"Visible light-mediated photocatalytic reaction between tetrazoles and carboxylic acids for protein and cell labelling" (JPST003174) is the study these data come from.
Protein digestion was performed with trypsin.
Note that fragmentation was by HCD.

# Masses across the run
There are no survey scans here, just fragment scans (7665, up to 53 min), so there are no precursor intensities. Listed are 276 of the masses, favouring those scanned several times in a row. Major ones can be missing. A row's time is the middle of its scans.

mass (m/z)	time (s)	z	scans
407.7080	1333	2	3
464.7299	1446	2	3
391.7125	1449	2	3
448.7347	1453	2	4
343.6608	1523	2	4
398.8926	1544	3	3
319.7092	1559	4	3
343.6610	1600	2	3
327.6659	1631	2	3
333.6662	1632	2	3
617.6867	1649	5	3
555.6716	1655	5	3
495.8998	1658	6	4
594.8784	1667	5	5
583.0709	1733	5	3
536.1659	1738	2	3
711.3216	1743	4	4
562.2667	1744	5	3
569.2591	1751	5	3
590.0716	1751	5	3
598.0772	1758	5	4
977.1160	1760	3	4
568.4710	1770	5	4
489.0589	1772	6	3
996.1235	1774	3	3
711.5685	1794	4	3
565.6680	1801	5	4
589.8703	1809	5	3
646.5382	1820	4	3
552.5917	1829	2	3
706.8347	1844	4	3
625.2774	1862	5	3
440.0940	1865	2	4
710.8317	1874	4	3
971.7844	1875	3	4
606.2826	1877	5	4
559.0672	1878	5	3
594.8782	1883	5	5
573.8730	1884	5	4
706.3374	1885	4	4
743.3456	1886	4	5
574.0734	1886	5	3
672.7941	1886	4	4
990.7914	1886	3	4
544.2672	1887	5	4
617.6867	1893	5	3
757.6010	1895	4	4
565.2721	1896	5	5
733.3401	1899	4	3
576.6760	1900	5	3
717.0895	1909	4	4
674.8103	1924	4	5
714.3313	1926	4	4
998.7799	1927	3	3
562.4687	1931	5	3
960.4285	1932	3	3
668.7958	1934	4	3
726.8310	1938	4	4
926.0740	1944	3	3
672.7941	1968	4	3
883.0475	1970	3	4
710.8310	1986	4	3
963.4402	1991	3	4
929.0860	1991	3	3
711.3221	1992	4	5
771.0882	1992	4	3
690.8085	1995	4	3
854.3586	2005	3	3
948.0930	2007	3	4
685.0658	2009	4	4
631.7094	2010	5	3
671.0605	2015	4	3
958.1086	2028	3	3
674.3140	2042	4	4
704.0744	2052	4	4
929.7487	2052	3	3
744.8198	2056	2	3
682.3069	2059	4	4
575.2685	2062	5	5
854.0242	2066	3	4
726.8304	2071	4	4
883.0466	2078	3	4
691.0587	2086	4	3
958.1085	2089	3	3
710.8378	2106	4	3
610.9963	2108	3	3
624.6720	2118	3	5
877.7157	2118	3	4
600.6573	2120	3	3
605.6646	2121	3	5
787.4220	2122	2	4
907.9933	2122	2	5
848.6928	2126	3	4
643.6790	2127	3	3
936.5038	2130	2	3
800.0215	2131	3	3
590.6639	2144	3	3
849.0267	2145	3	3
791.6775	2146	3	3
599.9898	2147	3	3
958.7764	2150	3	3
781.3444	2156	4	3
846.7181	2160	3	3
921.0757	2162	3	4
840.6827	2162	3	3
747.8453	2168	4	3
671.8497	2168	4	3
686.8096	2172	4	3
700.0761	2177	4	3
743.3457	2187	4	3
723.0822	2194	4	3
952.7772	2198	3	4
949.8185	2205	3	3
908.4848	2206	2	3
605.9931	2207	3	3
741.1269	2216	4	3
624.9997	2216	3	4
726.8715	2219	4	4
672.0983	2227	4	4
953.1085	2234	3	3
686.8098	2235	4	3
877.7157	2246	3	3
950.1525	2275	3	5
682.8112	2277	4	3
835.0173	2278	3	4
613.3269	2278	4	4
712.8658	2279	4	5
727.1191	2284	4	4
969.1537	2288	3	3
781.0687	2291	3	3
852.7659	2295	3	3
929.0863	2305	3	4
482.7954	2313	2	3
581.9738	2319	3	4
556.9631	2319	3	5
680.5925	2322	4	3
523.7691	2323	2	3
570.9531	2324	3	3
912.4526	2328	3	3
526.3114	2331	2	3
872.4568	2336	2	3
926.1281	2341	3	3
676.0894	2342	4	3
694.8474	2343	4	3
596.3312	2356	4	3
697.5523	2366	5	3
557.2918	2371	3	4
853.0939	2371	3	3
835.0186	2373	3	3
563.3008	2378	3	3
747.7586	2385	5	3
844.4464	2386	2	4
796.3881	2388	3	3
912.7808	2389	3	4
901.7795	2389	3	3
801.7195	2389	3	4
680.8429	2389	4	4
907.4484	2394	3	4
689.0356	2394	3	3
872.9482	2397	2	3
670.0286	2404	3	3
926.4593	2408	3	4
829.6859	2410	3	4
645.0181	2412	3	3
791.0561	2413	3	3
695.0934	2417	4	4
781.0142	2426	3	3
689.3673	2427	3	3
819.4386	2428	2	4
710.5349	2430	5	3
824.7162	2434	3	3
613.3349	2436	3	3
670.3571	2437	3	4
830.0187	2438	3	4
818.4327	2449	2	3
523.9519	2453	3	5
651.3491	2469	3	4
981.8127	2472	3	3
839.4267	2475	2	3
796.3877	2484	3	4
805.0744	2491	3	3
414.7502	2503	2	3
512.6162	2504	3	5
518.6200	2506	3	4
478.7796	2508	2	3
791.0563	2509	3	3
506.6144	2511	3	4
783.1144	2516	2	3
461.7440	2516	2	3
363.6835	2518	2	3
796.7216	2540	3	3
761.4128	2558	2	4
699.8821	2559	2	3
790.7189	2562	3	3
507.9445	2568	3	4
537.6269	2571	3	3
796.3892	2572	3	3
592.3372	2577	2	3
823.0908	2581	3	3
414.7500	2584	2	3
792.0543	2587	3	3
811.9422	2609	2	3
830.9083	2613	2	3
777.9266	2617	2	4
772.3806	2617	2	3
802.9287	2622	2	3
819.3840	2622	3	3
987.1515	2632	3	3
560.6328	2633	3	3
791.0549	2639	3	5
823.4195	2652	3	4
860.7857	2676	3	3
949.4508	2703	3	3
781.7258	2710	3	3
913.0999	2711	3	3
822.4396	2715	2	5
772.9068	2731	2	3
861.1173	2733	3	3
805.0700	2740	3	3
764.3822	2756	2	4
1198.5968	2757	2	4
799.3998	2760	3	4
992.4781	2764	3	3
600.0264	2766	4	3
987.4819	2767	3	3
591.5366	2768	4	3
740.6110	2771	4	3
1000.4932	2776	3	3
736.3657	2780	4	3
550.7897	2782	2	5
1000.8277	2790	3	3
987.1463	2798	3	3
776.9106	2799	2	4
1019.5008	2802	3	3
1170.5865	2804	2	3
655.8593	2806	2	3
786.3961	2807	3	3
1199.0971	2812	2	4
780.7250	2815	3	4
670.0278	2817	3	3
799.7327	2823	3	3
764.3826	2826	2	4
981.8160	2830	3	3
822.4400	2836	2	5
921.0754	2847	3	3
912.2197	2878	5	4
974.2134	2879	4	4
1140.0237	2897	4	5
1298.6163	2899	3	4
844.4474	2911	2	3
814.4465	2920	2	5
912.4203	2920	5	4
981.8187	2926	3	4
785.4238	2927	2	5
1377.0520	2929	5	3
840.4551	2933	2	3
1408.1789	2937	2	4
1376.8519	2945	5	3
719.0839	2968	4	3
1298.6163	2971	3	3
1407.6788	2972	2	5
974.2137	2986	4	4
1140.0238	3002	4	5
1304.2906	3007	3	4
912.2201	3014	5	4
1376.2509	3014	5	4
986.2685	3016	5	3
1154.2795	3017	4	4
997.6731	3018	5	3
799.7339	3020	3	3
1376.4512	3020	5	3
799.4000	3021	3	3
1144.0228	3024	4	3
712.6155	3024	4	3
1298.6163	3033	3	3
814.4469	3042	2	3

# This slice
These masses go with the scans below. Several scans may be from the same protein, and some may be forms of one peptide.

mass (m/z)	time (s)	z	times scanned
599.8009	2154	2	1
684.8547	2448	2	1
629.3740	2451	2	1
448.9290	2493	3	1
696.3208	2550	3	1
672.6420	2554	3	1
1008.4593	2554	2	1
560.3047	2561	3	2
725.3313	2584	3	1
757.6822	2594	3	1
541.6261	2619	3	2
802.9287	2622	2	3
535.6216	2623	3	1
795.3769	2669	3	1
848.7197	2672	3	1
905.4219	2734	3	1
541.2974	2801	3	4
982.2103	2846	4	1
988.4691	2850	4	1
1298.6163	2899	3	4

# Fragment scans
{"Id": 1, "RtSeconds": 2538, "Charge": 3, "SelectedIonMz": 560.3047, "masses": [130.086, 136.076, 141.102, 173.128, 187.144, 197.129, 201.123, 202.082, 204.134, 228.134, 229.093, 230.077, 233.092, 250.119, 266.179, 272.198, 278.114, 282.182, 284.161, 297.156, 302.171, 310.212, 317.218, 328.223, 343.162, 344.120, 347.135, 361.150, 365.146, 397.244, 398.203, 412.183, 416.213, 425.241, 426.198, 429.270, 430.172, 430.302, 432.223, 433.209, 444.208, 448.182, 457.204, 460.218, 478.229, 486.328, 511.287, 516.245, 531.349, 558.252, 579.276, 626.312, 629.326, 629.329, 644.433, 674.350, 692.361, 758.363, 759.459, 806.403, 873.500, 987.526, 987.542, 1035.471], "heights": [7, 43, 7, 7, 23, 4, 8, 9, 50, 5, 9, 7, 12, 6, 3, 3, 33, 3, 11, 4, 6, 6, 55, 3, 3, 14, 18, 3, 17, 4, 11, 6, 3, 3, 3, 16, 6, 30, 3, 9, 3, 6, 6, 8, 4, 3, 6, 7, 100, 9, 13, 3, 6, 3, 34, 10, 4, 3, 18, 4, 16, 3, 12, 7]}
Fragment ions: none made
Likeliest peptide: unidentified

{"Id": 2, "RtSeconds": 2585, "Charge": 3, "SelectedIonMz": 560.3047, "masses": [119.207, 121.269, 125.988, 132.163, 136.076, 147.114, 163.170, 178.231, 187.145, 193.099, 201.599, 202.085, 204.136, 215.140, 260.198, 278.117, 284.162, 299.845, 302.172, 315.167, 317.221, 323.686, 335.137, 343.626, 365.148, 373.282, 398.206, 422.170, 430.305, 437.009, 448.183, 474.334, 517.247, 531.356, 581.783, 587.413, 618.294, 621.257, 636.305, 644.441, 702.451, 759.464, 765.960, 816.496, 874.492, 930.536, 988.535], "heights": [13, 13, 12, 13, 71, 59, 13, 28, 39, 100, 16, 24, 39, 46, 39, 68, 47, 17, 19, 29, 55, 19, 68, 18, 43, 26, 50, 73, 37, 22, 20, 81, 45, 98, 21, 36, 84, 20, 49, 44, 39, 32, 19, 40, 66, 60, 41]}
Fragment ions:
147.114 y1
260.198 y2
373.282 y3
187.145 y3^2
474.334 y4
587.413 y5
702.451 y6
816.496 y7
930.536 y8
335.137 b2
422.170 b3
636.305 b5
517.247 b4-18
618.294 b5-18
193.099 a1
202.085 int. NS
215.140 int. LT
284.162 int. SLT-18
302.172 int. SLT
315.167 int. NSL
136.076 Imm-Y
Likeliest peptide: (+57.02)-YNSLTINNDITLLK
Probability correct: 0.75
Competing matches: none in contention

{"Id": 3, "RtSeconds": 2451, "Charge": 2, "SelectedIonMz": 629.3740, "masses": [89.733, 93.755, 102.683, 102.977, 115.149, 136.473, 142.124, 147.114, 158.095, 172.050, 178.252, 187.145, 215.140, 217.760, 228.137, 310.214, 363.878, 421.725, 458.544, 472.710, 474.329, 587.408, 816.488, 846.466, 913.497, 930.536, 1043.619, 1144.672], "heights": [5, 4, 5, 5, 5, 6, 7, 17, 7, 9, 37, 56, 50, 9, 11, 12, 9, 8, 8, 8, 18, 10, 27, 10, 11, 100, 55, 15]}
Fragment ions:
147.114 y1
474.329 y4
587.408 y5
816.488 y7
930.536 y8
1043.619 y9
1144.672 y10
215.140 b2
913.497 y8-17
310.214 b3-18
187.145 a2
228.137 int. IN
Likeliest peptide: LTINNDITLLK
Probability correct: 0.99
Competing matches: none in contention

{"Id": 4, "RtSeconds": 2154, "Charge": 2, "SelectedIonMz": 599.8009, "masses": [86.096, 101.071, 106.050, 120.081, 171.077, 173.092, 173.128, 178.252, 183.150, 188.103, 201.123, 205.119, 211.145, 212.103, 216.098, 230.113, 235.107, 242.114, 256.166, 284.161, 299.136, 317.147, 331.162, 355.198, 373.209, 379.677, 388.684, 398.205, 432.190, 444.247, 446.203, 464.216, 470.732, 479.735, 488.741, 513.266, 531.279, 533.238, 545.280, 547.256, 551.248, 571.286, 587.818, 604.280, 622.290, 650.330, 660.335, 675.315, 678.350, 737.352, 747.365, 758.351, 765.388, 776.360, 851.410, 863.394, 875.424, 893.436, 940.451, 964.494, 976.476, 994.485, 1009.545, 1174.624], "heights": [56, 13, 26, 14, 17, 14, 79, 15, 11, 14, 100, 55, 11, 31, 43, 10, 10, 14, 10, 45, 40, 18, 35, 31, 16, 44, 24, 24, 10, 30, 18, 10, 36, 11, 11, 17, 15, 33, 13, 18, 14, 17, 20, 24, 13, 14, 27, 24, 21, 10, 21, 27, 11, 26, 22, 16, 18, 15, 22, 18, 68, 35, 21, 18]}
Fragment ions:
106.050 y1
205.119 y2
201.123 b2
373.209 b4
444.247 b5
531.279 b6
678.350 b7
765.388 b8
893.436 b9
994.485 b10
737.352 y7-18
284.161 b3-18
355.198 b4-18
513.266 b6-18
660.335 b7-18
747.365 b8-18
875.424 b9-18
976.476 b10-18
173.128 a2
173.092 int. TA
188.103 int. SQ-28
212.103 int. QT-18
216.098 int. SQ
230.113 int. QT
235.107 int. SF
299.136 int. SQT-18
317.147 int. SQT
331.162 int. STAA
464.216 int. FSQT
86.096 Imm-L/I
101.071 Imm-Q
120.081 Imm-F
Likeliest peptide: LSTAASFSQTVS
Probability correct: 0.99
Competing matches: none in contention

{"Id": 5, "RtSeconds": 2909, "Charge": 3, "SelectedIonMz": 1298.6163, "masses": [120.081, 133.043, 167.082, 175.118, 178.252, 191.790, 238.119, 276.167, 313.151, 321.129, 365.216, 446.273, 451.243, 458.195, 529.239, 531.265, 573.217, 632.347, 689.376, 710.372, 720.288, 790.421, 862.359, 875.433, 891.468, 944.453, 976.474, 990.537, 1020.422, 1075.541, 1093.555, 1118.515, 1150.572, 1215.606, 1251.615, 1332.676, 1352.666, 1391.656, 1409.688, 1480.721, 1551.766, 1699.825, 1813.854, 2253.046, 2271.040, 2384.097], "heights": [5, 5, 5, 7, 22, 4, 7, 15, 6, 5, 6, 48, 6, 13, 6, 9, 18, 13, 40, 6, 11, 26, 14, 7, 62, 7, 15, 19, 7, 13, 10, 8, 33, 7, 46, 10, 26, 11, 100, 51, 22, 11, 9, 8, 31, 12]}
Fragment ions:
175.118 y1
276.167 y2
446.273 y4
632.347 y5
689.376 y6
790.421 y7
891.468 y8
990.537 y9
1150.572 y10
1352.666 y12
1409.688 y13
1480.721 y14
1551.766 y15
1813.854 y17
2271.040 y22
2384.097 y23
1093.555 b11
1251.615 b13
2253.046 y22-18
875.433 b9-18
976.474 b10-18
1075.541 b11-18
1332.676 b14-18
573.217 int. PSASDD
120.081 Imm-F
133.043 Imm-C(cam)
Likeliest peptide: LSTAASFSQTVSAVC(+57.02)LPSASDDFAAGTTC(+57.02)VTTGWGLTR
Probability correct: 0.90
Competing matches: none in contention

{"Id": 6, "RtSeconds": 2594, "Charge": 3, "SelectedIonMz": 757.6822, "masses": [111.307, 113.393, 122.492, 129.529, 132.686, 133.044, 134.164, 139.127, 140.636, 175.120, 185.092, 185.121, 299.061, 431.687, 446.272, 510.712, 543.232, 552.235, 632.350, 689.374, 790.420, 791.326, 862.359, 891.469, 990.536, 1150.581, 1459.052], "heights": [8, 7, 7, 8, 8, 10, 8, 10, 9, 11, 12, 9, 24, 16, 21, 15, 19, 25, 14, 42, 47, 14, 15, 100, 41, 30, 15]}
Compared with scan 5, this peptide measures about 1622.80 Da lighter. The peaks in common include scan 5's y1, y4, y5, y6, y7, y8 and y9.
Fragment ions:
175.120 y1
446.272 y4
632.350 y5
689.374 y6
790.420 y7
891.469 y8
990.536 y9
185.092 b2
791.326 b8
862.359 b9
133.044 Imm-C(cam)
Likeliest peptide: PSASDDFAAGTTC(+57.02)VTTGWGLTR
Probability correct: 0.99
Competing matches: none in contention

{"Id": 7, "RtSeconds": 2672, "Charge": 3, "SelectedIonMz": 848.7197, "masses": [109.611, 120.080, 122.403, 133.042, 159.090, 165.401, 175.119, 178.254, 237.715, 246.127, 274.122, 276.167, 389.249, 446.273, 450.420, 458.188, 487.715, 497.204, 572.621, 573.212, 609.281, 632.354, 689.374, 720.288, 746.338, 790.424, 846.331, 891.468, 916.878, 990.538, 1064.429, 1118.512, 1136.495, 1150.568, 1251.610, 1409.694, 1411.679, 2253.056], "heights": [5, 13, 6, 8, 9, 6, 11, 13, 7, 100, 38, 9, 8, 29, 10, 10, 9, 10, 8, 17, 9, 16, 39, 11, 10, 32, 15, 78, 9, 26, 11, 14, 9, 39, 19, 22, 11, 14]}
Against scan 6, the neutral mass is about 273.11 Da heavier. The peaks in common include scan 6's y1, y4, y5, y6, y7, y8 and y9. Moved by the same mass: scan 6's b8 to 1064.429 (b10 here).
Fragment ions:
175.119 y1
276.167 y2
389.249 y3
446.273 y4
632.354 y5
689.374 y6
790.424 y7
891.468 y8
990.538 y9
1150.568 y10
1251.610 y11
1409.694 y13
274.122 b2
846.331 b8
1064.429 b10
133.042 a1
246.127 a2
458.188 int. PSASD
573.212 int. PSASDD
120.080 Imm-F
159.090 Imm-W
Likeliest peptide: C(+57.02)LPSASDDFAAGTTC(+57.02)VTTGWGLTR
Probability correct: 0.99
Competing matches: none in contention

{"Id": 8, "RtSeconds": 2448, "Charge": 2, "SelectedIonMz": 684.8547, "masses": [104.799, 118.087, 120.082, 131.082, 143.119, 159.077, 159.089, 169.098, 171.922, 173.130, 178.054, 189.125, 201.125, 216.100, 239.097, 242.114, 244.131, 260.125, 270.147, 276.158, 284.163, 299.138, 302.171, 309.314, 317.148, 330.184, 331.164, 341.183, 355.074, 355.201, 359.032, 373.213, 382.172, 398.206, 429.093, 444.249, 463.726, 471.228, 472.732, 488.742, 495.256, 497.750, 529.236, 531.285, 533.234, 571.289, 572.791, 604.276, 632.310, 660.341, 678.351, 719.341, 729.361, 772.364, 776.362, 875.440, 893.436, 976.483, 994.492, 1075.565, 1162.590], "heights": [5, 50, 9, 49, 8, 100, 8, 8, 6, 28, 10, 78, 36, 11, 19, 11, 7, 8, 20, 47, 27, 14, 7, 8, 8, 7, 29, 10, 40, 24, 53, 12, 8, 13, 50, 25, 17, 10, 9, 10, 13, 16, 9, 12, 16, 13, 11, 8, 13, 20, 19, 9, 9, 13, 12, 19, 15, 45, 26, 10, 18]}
Relative to scan 4, the neutral mass is about 170.11 Da heavier. The peaks in common include that scan's b2, b4, b5, b6, b7, b9 and b10. Moved by the same mass: that scan's y1 to 276.158 (y3 here).
Fragment ions:
118.087 y1
189.125 y2
276.158 y3
201.125 b2
302.171 b3
373.213 b4
444.249 b5
531.285 b6
678.351 b7
893.436 b9
994.492 b10
284.163 b3-18
355.201 b4-18
660.341 b7-18
875.440 b9-18
976.483 b10-18
1162.590 b12-18
173.130 a2
131.082 int. AS-28
159.077 int. AS
216.100 int. SQ
242.114 int. STA-18
244.131 int. TAA
260.125 int. STA
299.138 int. SQT-18
317.148 int. SQT
331.164 int. STAA
120.082 Imm-F
Likeliest peptide: LSTAASFSQTVSAV
Probability correct: 0.99
Competing matches: none in contention

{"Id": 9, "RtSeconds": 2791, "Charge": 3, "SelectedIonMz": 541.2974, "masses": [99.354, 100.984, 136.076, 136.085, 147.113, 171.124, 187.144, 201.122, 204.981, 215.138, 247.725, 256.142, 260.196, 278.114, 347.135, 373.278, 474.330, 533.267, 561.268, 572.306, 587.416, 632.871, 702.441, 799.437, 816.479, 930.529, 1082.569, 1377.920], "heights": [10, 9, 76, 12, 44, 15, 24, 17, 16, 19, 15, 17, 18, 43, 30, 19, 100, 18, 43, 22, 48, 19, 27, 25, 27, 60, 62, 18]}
Relative to scan 3, the neutral mass is about 364.14 Da heavier. Shared peaks include scan 3's y1, y4, y5, y7 and y8.
Fragment ions:
147.113 y1
260.196 y2
373.278 y3
187.144 y3^2
474.330 y4
587.416 y5
702.441 y6
816.479 y7
930.529 y8
278.114 b2
347.135 b3-18
561.268 b5-18
201.122 int. SL
215.138 int. LT
136.076 Imm-Y
Likeliest peptide: YNSLTINNDITLLK
Probability correct: 0.99
Competing matches: none in contention

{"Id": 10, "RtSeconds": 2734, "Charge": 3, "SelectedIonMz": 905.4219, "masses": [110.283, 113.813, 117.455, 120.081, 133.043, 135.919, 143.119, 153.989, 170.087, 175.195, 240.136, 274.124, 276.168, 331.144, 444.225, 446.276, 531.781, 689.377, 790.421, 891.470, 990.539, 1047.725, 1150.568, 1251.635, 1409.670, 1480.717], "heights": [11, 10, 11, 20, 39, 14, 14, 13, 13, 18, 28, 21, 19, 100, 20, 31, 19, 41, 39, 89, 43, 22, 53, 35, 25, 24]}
Compared with scan 7, this peptide measures about 170.11 Da heavier. The peaks in common include scan 7's y4, y6, y7, y8, y9, y10, y11 and y13. Moved by the same mass: scan 7's b2 to 444.225 (b4 here).
Fragment ions:
276.168 y2
446.276 y4
689.377 y6
790.421 y7
891.470 y8
990.539 y9
1150.568 y10
1251.635 y11
1409.670 y13
1480.717 y14
331.144 b3
444.225 b4
143.119 a2
274.124 int. C(+57.02)L
120.081 Imm-F
133.043 Imm-C(cam)
Likeliest peptide: AVC(+57.02)LPSASDDFAAGTTC(+57.02)VTTGWGLTR
Probability correct: 0.90
Competing matches: none in contention

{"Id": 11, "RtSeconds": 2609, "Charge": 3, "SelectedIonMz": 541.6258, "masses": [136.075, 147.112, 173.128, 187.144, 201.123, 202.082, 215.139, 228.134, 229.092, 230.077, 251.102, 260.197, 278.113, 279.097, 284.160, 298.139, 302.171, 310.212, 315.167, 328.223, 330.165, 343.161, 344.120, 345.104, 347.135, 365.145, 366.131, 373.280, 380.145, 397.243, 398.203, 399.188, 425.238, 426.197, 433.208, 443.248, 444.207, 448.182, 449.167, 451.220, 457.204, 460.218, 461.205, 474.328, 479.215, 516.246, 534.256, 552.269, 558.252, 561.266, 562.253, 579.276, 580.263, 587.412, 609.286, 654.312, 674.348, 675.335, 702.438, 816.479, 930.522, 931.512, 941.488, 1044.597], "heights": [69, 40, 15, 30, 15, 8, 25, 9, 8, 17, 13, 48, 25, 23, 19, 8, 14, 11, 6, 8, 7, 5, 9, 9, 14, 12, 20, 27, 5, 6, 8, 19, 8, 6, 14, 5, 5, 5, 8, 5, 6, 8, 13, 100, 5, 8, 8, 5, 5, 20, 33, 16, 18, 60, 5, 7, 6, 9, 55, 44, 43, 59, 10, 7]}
Against scan 9, the neutral mass is about 0.99 Da heavier. The peaks in common include that scan's y1, y2, y3, y3^2, y4, y5, y6 and y7. Moved by the same mass: scan 9's y8 to 931.512.
Fragment ions:
147.112 y1
260.197 y2
373.280 y3
187.144 y3^2
474.328 y4
587.412 y5
702.438 y6
816.479 y7
931.512 y8
1044.597 y9
278.113 b2
365.145 b3
579.276 b5
347.135 b3-18
460.218 b4-18
461.205 b4-17
561.266 b5-18
562.253 b5-17
674.348 b6-18
675.335 b6-17
173.128 int. SL-28
201.123 int. SL
202.082 int. NS
215.139 int. LT
230.077 int. N(+0.98)N
284.160 int. SLT-18
302.171 int. SLT
310.212 int. LTI-18
315.167 int. NSL
328.223 int. LTI
330.165 int. TIN(+0.98)
343.161 int. IN(+0.98)N
345.104 int. N(+0.98)ND
443.248 int. LTIN(+0.98)
444.207 int. TIN(+0.98)N
136.075 Imm-Y
Likeliest peptide: YNSLTIN(+0.98)NDITLLK
Probability correct: 0.90
Competing matches: none in contention

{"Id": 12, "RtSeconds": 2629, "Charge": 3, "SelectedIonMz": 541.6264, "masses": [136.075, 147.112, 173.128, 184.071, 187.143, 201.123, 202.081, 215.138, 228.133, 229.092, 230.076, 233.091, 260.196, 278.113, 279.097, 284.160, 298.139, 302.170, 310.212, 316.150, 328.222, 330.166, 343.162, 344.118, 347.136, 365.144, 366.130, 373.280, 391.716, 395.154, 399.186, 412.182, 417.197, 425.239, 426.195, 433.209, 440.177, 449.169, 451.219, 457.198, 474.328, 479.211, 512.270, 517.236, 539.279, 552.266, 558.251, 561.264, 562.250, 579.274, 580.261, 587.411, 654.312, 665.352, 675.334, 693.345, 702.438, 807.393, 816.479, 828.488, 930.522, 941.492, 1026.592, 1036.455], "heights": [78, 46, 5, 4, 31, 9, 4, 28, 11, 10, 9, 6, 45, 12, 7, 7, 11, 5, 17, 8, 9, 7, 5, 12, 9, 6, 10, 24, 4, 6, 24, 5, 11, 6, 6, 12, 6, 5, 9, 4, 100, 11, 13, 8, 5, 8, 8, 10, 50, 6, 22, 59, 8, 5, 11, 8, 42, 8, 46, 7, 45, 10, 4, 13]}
The same precursor as scan 11 and at about the same time. A modification may sit on another residue here, which would move the fragments between the two sites. The peaks in common include that scan's y1, y2, y3, y3^2, y4, y5, y6 and y7.
Fragment ions:
147.112 y1
260.196 y2
373.280 y3
187.143 y3^2
474.328 y4
587.411 y5
702.438 y6
816.479 y7
930.522 y8
279.097 b2
366.130 b3
479.211 b4
580.261 b5
693.345 b6
807.393 b7
1036.455 b9
1026.592 y9-17
562.250 b5-18
675.334 b6-18
451.219 a4
552.266 a5
665.352 a6
173.128 int. SL-28
201.123 int. SL
202.081 int. ND-28
215.138 int. LT
228.133 int. IN
229.092 int. NN
230.076 int. ND
284.160 int. SLT-18
298.139 int. N(+0.98)SL-18
302.170 int. SLT
310.212 int. LTI-18
316.150 int. N(+0.98)SL
328.222 int. LTI
330.166 int. DIT
343.162 int. NDI
344.118 int. NND
417.197 int. N(+0.98)SLT
136.075 Imm-Y
Likeliest peptide: YN(+0.98)SLTINNDITLLK
Probability correct: 0.90
Competing matches: none in contention

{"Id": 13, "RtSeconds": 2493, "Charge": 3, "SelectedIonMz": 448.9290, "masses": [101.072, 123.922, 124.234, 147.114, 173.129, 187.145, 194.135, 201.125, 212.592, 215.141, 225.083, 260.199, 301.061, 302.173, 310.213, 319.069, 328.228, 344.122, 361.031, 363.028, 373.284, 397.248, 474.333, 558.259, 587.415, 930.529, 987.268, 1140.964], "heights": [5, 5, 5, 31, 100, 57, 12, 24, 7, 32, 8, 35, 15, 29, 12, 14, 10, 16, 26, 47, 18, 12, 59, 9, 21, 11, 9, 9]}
Relative to scan 3, the neutral mass is about 87.03 Da heavier. The peaks in common include scan 3's y1, y4, y5 and y8. Shifted by that mass: that scan's b2 to 302.173 (b3 here).
Fragment ions:
147.114 y1
260.199 y2
373.284 y3
187.145 y3^2
474.333 y4
587.415 y5
930.529 y8
201.125 b2
302.173 b3
397.248 b4-18
173.129 a2
215.141 int. LT
344.122 int. NND
Likeliest peptide: SLTINNDITLLK
Probability correct: 0.99
Competing matches: none in contention

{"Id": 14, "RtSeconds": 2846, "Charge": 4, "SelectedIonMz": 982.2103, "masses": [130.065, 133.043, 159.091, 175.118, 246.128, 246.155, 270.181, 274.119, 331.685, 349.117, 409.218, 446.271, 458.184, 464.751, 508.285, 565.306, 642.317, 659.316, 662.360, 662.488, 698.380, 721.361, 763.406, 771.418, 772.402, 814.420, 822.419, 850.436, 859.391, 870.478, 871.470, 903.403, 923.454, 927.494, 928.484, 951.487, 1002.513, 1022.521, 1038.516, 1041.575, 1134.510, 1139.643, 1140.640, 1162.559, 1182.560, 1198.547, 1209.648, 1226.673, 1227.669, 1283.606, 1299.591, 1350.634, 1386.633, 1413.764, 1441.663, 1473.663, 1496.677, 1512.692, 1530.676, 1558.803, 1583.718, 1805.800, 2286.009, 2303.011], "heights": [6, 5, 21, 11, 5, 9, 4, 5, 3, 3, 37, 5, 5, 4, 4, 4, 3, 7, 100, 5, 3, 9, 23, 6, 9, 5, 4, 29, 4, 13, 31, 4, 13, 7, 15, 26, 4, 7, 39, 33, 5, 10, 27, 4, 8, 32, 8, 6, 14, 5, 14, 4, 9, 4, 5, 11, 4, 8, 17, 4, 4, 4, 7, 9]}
Fragment ions:
175.118 y1
446.271 y4
721.361 y6
822.419 y7
923.454 y8
1022.521 y9
1182.560 y10
1283.606 y11
642.317 y11^2
1441.663 y13
1512.692 y14
1583.718 y15
2303.011 y22
2286.009 y22-17
1162.559 b12-18
133.043 Imm-C(cam)
159.091 Imm-W
Likeliest peptide: LSTAASFSQTVSAVC(+57.02)LPSASDDFAAGTTC(+57.02)VTTGW(+31.99)GLTR
Probability correct: 0.40
Competing matches: none in contention

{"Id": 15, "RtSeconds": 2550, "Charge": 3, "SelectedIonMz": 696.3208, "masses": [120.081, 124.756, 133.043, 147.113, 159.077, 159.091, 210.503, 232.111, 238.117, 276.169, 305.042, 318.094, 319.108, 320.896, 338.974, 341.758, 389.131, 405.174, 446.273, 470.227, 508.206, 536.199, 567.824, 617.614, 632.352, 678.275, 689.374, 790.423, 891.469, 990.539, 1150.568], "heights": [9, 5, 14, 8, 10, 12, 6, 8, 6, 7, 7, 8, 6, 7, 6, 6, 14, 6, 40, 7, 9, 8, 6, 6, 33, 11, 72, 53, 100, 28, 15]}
Relative to scan 6, the neutral mass is about 184.08 Da lighter. Recurring here: scan 6's y4, y5, y6, y7, y8 and y9. Shifted by that mass: scan 6's b9 to 678.275 (b7 here).
Fragment ions:
276.169 y2
446.273 y4
632.352 y5
689.374 y6
790.423 y7
891.469 y8
990.539 y9
1150.568 y10
159.077 b2
389.131 b4
536.199 b5
678.275 b7
508.206 a5
318.094 int. SDD
405.174 int. DFAA
120.081 Imm-F
133.043 Imm-C(cam)
159.091 Imm-W
Likeliest peptide: ASDDFAAGTTC(+57.02)VTTGWGLTR
Probability correct: 0.99
Competing matches: none in contention

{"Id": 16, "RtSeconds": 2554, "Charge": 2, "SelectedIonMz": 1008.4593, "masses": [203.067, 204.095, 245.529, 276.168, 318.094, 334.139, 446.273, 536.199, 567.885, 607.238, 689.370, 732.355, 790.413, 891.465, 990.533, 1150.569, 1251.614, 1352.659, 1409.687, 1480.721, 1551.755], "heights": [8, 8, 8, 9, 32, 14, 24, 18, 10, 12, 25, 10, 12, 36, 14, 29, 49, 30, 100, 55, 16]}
Relative to scan 15, the neutral mass is about 71.04 Da lighter. Recurring here: scan 15's y2, y4, y6, y7, y8, y9 and y10. Shifted by that mass: that scan's b4 to 318.094 (b3 here), b7 to 607.238 (b6 here).
Fragment ions:
276.168 y2
446.273 y4
689.370 y6
790.413 y7
891.465 y8
990.533 y9
1150.569 y10
1251.614 y11
1352.659 y12
1409.687 y13
1480.721 y14
1551.755 y15
203.067 b2
318.094 b3
536.199 b5
607.238 b6
732.355 y14-17^2
334.139 int. DFA
Likeliest peptide: SDDFAAGTTC(+57.02)VTTGWGLTR
Probability correct: 0.99
Competing matches: none in contention

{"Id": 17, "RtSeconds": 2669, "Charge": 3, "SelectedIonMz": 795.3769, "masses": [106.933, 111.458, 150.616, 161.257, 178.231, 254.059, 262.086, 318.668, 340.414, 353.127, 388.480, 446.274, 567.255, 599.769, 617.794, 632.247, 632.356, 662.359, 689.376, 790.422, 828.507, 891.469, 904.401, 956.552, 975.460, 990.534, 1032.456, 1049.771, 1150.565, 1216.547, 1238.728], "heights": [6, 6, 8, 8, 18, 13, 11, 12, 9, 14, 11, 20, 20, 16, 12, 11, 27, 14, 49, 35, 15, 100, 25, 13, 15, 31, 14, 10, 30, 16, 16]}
Relative to scan 6, the neutral mass is about 113.08 Da heavier. Shared peaks include that scan's y4, y5, y6, y7, y8 and y9. Moved by the same mass: that scan's b8 to 904.401 (b9 here), b9 to 975.460 (b10 here).
Fragment ions:
446.274 y4
632.356 y5
689.376 y6
790.422 y7
891.469 y8
990.534 y9
1150.565 y10
904.401 b9
975.460 b10
1032.456 b11
617.794 y11-17^2
1216.547 b13-18
262.086 int. TC(+57.02)
Likeliest peptide: LPSASDDFAAGTTC(+57.02)VTTGWGLTR
Probability correct: 0.90
Competing matches: none in contention

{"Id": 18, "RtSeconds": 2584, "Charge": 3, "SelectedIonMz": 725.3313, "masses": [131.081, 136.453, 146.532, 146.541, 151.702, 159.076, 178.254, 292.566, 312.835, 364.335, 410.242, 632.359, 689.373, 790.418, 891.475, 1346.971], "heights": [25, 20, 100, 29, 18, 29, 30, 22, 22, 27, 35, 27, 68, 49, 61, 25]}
Against scan 15, this peptide measures about 87.03 Da heavier. Recurring here: scan 15's y5, y6, y7 and y8.
Fragment ions:
632.359 y5
689.373 y6
790.418 y7
891.475 y8
159.076 b2
131.081 a2
Likeliest peptide: SASDDFAAGTTC(+57.02)VTTGWGLTR
Probability correct: 0.90
Competing matches: none in contention

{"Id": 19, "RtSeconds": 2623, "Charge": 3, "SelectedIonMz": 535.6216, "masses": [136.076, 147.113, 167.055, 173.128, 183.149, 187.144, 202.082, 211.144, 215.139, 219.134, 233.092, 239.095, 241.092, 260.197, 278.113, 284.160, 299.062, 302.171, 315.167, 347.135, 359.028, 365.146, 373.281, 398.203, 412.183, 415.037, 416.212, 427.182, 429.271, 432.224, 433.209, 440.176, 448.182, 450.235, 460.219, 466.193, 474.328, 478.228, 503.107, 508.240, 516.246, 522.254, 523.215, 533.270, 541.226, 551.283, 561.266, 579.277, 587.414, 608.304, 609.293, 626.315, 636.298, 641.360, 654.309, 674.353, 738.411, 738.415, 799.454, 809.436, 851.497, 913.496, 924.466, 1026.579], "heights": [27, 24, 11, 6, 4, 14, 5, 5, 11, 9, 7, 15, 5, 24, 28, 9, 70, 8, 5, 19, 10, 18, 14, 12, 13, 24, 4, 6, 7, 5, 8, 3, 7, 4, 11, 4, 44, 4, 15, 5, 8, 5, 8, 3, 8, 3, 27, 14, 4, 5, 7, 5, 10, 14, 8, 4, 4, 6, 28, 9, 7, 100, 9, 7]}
Compared with scan 9, this peptide measures about 17.03 Da lighter. The peaks in common include scan 9's b2, y1, y2, y3, y3^2, y4 and y5. Shifted by that mass: scan 9's y7 to 799.454, y8 to 913.496.
Fragment ions:
147.113 y1
260.197 y2
373.281 y3
187.144 y3^2
474.328 y4
587.414 y5
799.454 y7
913.496 y8
1026.579 y9
278.113 b2
365.146 b3
478.228 b4
579.277 b5
347.135 b3-18
460.219 b4-18
561.266 b5-18
674.353 b6-18
450.235 a4
551.283 a5
202.082 int. NS
215.139 int. LT
284.160 int. SLT-18
302.171 int. SLT
315.167 int. NSL
416.212 int. NSLT
427.182 int. N(-17.03)DIT
440.176 int. INN(-17.03)D
136.076 Imm-Y
Likeliest peptide: YNSLTINN(-17.03)DITLLK
Probability correct: 0.65
Competing matches: YNSLTIN(-17.03)NDITLLK (0.05)
The peaks do not settle the modification site.

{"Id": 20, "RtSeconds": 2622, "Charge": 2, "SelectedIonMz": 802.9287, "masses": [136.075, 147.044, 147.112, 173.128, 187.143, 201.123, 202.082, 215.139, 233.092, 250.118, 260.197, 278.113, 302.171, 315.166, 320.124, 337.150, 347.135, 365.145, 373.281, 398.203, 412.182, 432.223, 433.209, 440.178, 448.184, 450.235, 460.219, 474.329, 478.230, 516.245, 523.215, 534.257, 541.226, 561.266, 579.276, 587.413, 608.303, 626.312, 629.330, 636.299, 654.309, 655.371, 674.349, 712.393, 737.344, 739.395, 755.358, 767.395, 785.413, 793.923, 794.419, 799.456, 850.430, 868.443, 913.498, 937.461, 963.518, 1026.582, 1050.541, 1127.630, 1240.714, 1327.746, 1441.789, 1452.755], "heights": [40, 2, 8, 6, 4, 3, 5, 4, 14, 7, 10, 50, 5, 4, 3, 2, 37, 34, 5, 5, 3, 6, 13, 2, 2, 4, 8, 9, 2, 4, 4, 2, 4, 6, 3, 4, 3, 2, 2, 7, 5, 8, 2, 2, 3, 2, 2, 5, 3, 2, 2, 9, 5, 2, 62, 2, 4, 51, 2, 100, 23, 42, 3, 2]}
Relative to scan 9, this peptide measures about 17.03 Da lighter. Shared peaks include scan 9's b2, y1, y2, y3, y4 and y5. Moved by the same mass: that scan's y7 to 799.456, y8 to 913.498.
Fragment ions:
147.112 y1
260.197 y2
373.281 y3
474.329 y4
587.413 y5
799.456 y7
913.498 y8
1026.582 y9
1127.630 y10
1240.714 y11
1327.746 y12
1441.789 y13
278.113 b2
365.145 b3
478.230 b4
579.276 b5
655.371 y12-18^2
712.393 y13-18^2
347.135 b3-18
460.219 b4-18
561.266 b5-18
674.349 b6-18
250.118 a2
337.150 a3
450.235 a4
793.923 parent-18^2
794.419 parent-17^2
173.128 int. SL-28
187.143 int. LT-28
201.123 int. SL
202.082 int. NS
215.139 int. LT
302.171 int. SLT
315.166 int. NSL
440.178 int. INN(-17.03)D
136.075 Imm-Y
Likeliest peptide: YNSLTINN(-17.03)DITLLK
Probability correct: 0.60
Competing matches: YNSLTIN(-17.03)NDITLLK (0.10)
The peaks do not settle the modification site.

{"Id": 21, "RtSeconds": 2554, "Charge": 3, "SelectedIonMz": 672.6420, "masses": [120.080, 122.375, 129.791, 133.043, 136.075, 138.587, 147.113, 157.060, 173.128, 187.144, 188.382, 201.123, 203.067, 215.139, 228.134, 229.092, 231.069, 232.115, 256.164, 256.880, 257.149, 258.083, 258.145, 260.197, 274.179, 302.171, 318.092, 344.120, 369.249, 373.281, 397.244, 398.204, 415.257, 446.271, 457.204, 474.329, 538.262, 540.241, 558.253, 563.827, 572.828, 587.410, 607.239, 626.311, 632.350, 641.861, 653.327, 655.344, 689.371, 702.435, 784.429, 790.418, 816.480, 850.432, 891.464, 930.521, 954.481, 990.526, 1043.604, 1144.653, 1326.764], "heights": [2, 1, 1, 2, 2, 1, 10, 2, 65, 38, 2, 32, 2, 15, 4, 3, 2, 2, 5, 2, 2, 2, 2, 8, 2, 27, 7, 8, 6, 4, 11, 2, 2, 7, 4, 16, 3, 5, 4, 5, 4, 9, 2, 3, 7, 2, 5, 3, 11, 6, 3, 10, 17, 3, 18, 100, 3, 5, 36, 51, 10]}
Same neutral mass as scan 16, in a different charge state and at about the same time. The peaks in common include scan 16's b2, b3, b6, y4, y6, y7, y8 and y9.
Fragment ions:
138.587 y2^2
446.271 y4
632.350 y5
689.371 y6
790.418 y7
891.464 y8
990.526 y9
626.311 y11^2
203.067 b2
318.092 b3
607.239 b6
120.080 Imm-F
133.043 Imm-C(cam)
Likeliest peptide: SDDFAAGTTC(+57.02)VTTGWGLTR
Probability correct: 0.90
Competing matches: none in contention

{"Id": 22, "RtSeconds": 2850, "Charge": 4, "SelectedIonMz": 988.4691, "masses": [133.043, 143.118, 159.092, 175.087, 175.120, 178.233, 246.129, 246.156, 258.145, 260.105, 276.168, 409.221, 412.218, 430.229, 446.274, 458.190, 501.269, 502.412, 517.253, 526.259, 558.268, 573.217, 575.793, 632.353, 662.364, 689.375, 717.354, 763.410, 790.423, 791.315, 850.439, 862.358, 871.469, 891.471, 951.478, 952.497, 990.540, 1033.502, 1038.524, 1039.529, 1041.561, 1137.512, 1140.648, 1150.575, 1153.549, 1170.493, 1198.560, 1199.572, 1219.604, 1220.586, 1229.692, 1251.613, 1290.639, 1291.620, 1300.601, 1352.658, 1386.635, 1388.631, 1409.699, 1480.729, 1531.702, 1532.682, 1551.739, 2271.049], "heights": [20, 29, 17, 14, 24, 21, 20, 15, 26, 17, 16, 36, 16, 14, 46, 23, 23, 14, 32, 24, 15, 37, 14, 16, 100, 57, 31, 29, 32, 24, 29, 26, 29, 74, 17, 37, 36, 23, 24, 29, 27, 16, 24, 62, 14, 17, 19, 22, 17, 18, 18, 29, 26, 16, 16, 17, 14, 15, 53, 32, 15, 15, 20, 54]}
Fragment ions:
175.120 y1
276.168 y2
446.274 y4
632.353 y5
689.375 y6
790.423 y7
891.471 y8
990.540 y9
575.793 y10^2
1251.613 y11
1352.658 y12
1409.699 y13
1480.729 y14
2271.049 y22
258.145 b2
430.229 b4
501.269 b5
1150.575 b11
412.218 b4-18
717.354 b7-18
1033.502 b10-18
1219.604 b12-18
1220.586 b12-17
1290.639 b13-18
1291.620 b13-17
143.118 a1
260.105 int. VC(+57.02)
458.190 int. PSASD
573.217 int. PSASDD
133.043 Imm-C(cam)
159.092 Imm-W
Likeliest peptide: (+57.02)-LSTAASFSQTVSAVC(+57.02)LPSASDDFAAGTTC(+57.02)VTTGWGLTR
Probability correct: 0.35
Competing matches: none in contention

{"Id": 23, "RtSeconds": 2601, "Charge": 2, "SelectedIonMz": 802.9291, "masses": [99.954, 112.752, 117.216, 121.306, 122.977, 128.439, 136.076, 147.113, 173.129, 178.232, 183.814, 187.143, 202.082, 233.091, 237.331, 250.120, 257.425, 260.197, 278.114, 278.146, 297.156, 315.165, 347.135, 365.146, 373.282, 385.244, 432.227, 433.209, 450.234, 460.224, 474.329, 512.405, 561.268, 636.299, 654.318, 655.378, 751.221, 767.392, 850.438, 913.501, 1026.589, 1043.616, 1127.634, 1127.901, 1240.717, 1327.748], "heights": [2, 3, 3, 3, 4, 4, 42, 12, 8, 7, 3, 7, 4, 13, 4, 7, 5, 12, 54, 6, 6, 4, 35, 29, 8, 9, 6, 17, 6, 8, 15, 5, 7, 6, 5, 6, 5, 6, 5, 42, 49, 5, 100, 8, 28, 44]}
Fragment ions:
147.113 y1
260.197 y2
373.282 y3
474.329 y4
913.501 y8
1026.589 y9
1127.634 y10
1240.717 y11
1327.748 y12
278.114 b2
365.146 b3
655.378 y12-18^2
347.135 b3-18
460.224 b4-18
561.268 b5-18
250.120 a2
202.082 int. NS
297.156 int. NSL-18
315.165 int. NSL
136.076 Imm-Y
Likeliest peptide: YNSLTIN(-17.03)NDITLLK
Probability correct: 0.35
Competing matches: YNSLTINN(-17.03)DITLLK (0.35)
The peaks do not settle the modification site.

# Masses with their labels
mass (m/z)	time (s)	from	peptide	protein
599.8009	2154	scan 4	LSTAASFSQTVS	Chymotrypsinogen A (P00766)
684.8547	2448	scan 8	LSTAASFSQTVSAV	Chymotrypsinogen A (P00766)
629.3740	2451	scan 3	LTINNDITLLK	Chymotrypsinogen A (P00766)
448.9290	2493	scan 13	SLTINNDITLLK	Chymotrypsinogen A (P00766)
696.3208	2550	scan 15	ASDDFAAGTTC(+57.02)VTTGWGLTR	Chymotrypsinogen A (P00766)
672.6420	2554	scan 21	SDDFAAGTTC(+57.02)VTTGWGLTR	Chymotrypsinogen A (P00766)
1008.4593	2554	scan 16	SDDFAAGTTC(+57.02)VTTGWGLTR	Chymotrypsinogen A (P00766)
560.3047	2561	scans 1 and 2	(+57.02)-YNSLTINNDITLLK (uncertain)	Chymotrypsinogen A (P00766), if the peptide is right
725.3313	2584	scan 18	SASDDFAAGTTC(+57.02)VTTGWGLTR	Chymotrypsinogen A (P00766)
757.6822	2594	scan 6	PSASDDFAAGTTC(+57.02)VTTGWGLTR	Chymotrypsinogen A (P00766)
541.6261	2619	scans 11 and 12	YN(+0.98)SLTINNDITLLK	Chymotrypsinogen A (P00766)
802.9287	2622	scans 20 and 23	YNSLTINN(-17.03)DITLLK (uncertain)	Chymotrypsinogen A (P00766), if the peptide is right
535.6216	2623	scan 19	YNSLTINN(-17.03)DITLLK (uncertain)	Chymotrypsinogen A (P00766), if the peptide is right
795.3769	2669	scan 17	LPSASDDFAAGTTC(+57.02)VTTGWGLTR	Chymotrypsinogen A (P00766)
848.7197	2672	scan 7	C(+57.02)LPSASDDFAAGTTC(+57.02)VTTGWGLTR	Chymotrypsinogen A (P00766)
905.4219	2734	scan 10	AVC(+57.02)LPSASDDFAAGTTC(+57.02)VTTGWGLTR	Chymotrypsinogen A (P00766)
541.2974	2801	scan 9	YNSLTINNDITLLK	Chymotrypsinogen A (P00766)
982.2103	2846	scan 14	LSTAASFSQTVSAVC(+57.02)LPSASDDFAAGTTC(+57.02)VTTGW(+31.99)GLTR (only a guess)	Chymotrypsinogen A (P00766), if the peptide is right
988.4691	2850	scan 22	(+57.02)-LSTAASFSQTVSAVC(+57.02)LPSASDDFAAGTTC(+57.02)VTTGWGLTR (only a guess)	Chymotrypsinogen A (P00766), if the peptide is right
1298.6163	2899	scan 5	LSTAASFSQTVSAVC(+57.02)LPSASDDFAAGTTC(+57.02)VTTGWGLTR	Chymotrypsinogen A (P00766)

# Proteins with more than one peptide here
- Scans 3, 4, 5, 6, 7, 8, 9, 10, 11, 12, 13, 15, 16, 17, 18 and 21: 13 peptides of Chymotrypsinogen A (P00766, Bos taurus). These scans cover residues 94-145 of its 245 residues. Scans 2, 14, 19, 20, 22 and 23 may belong here too.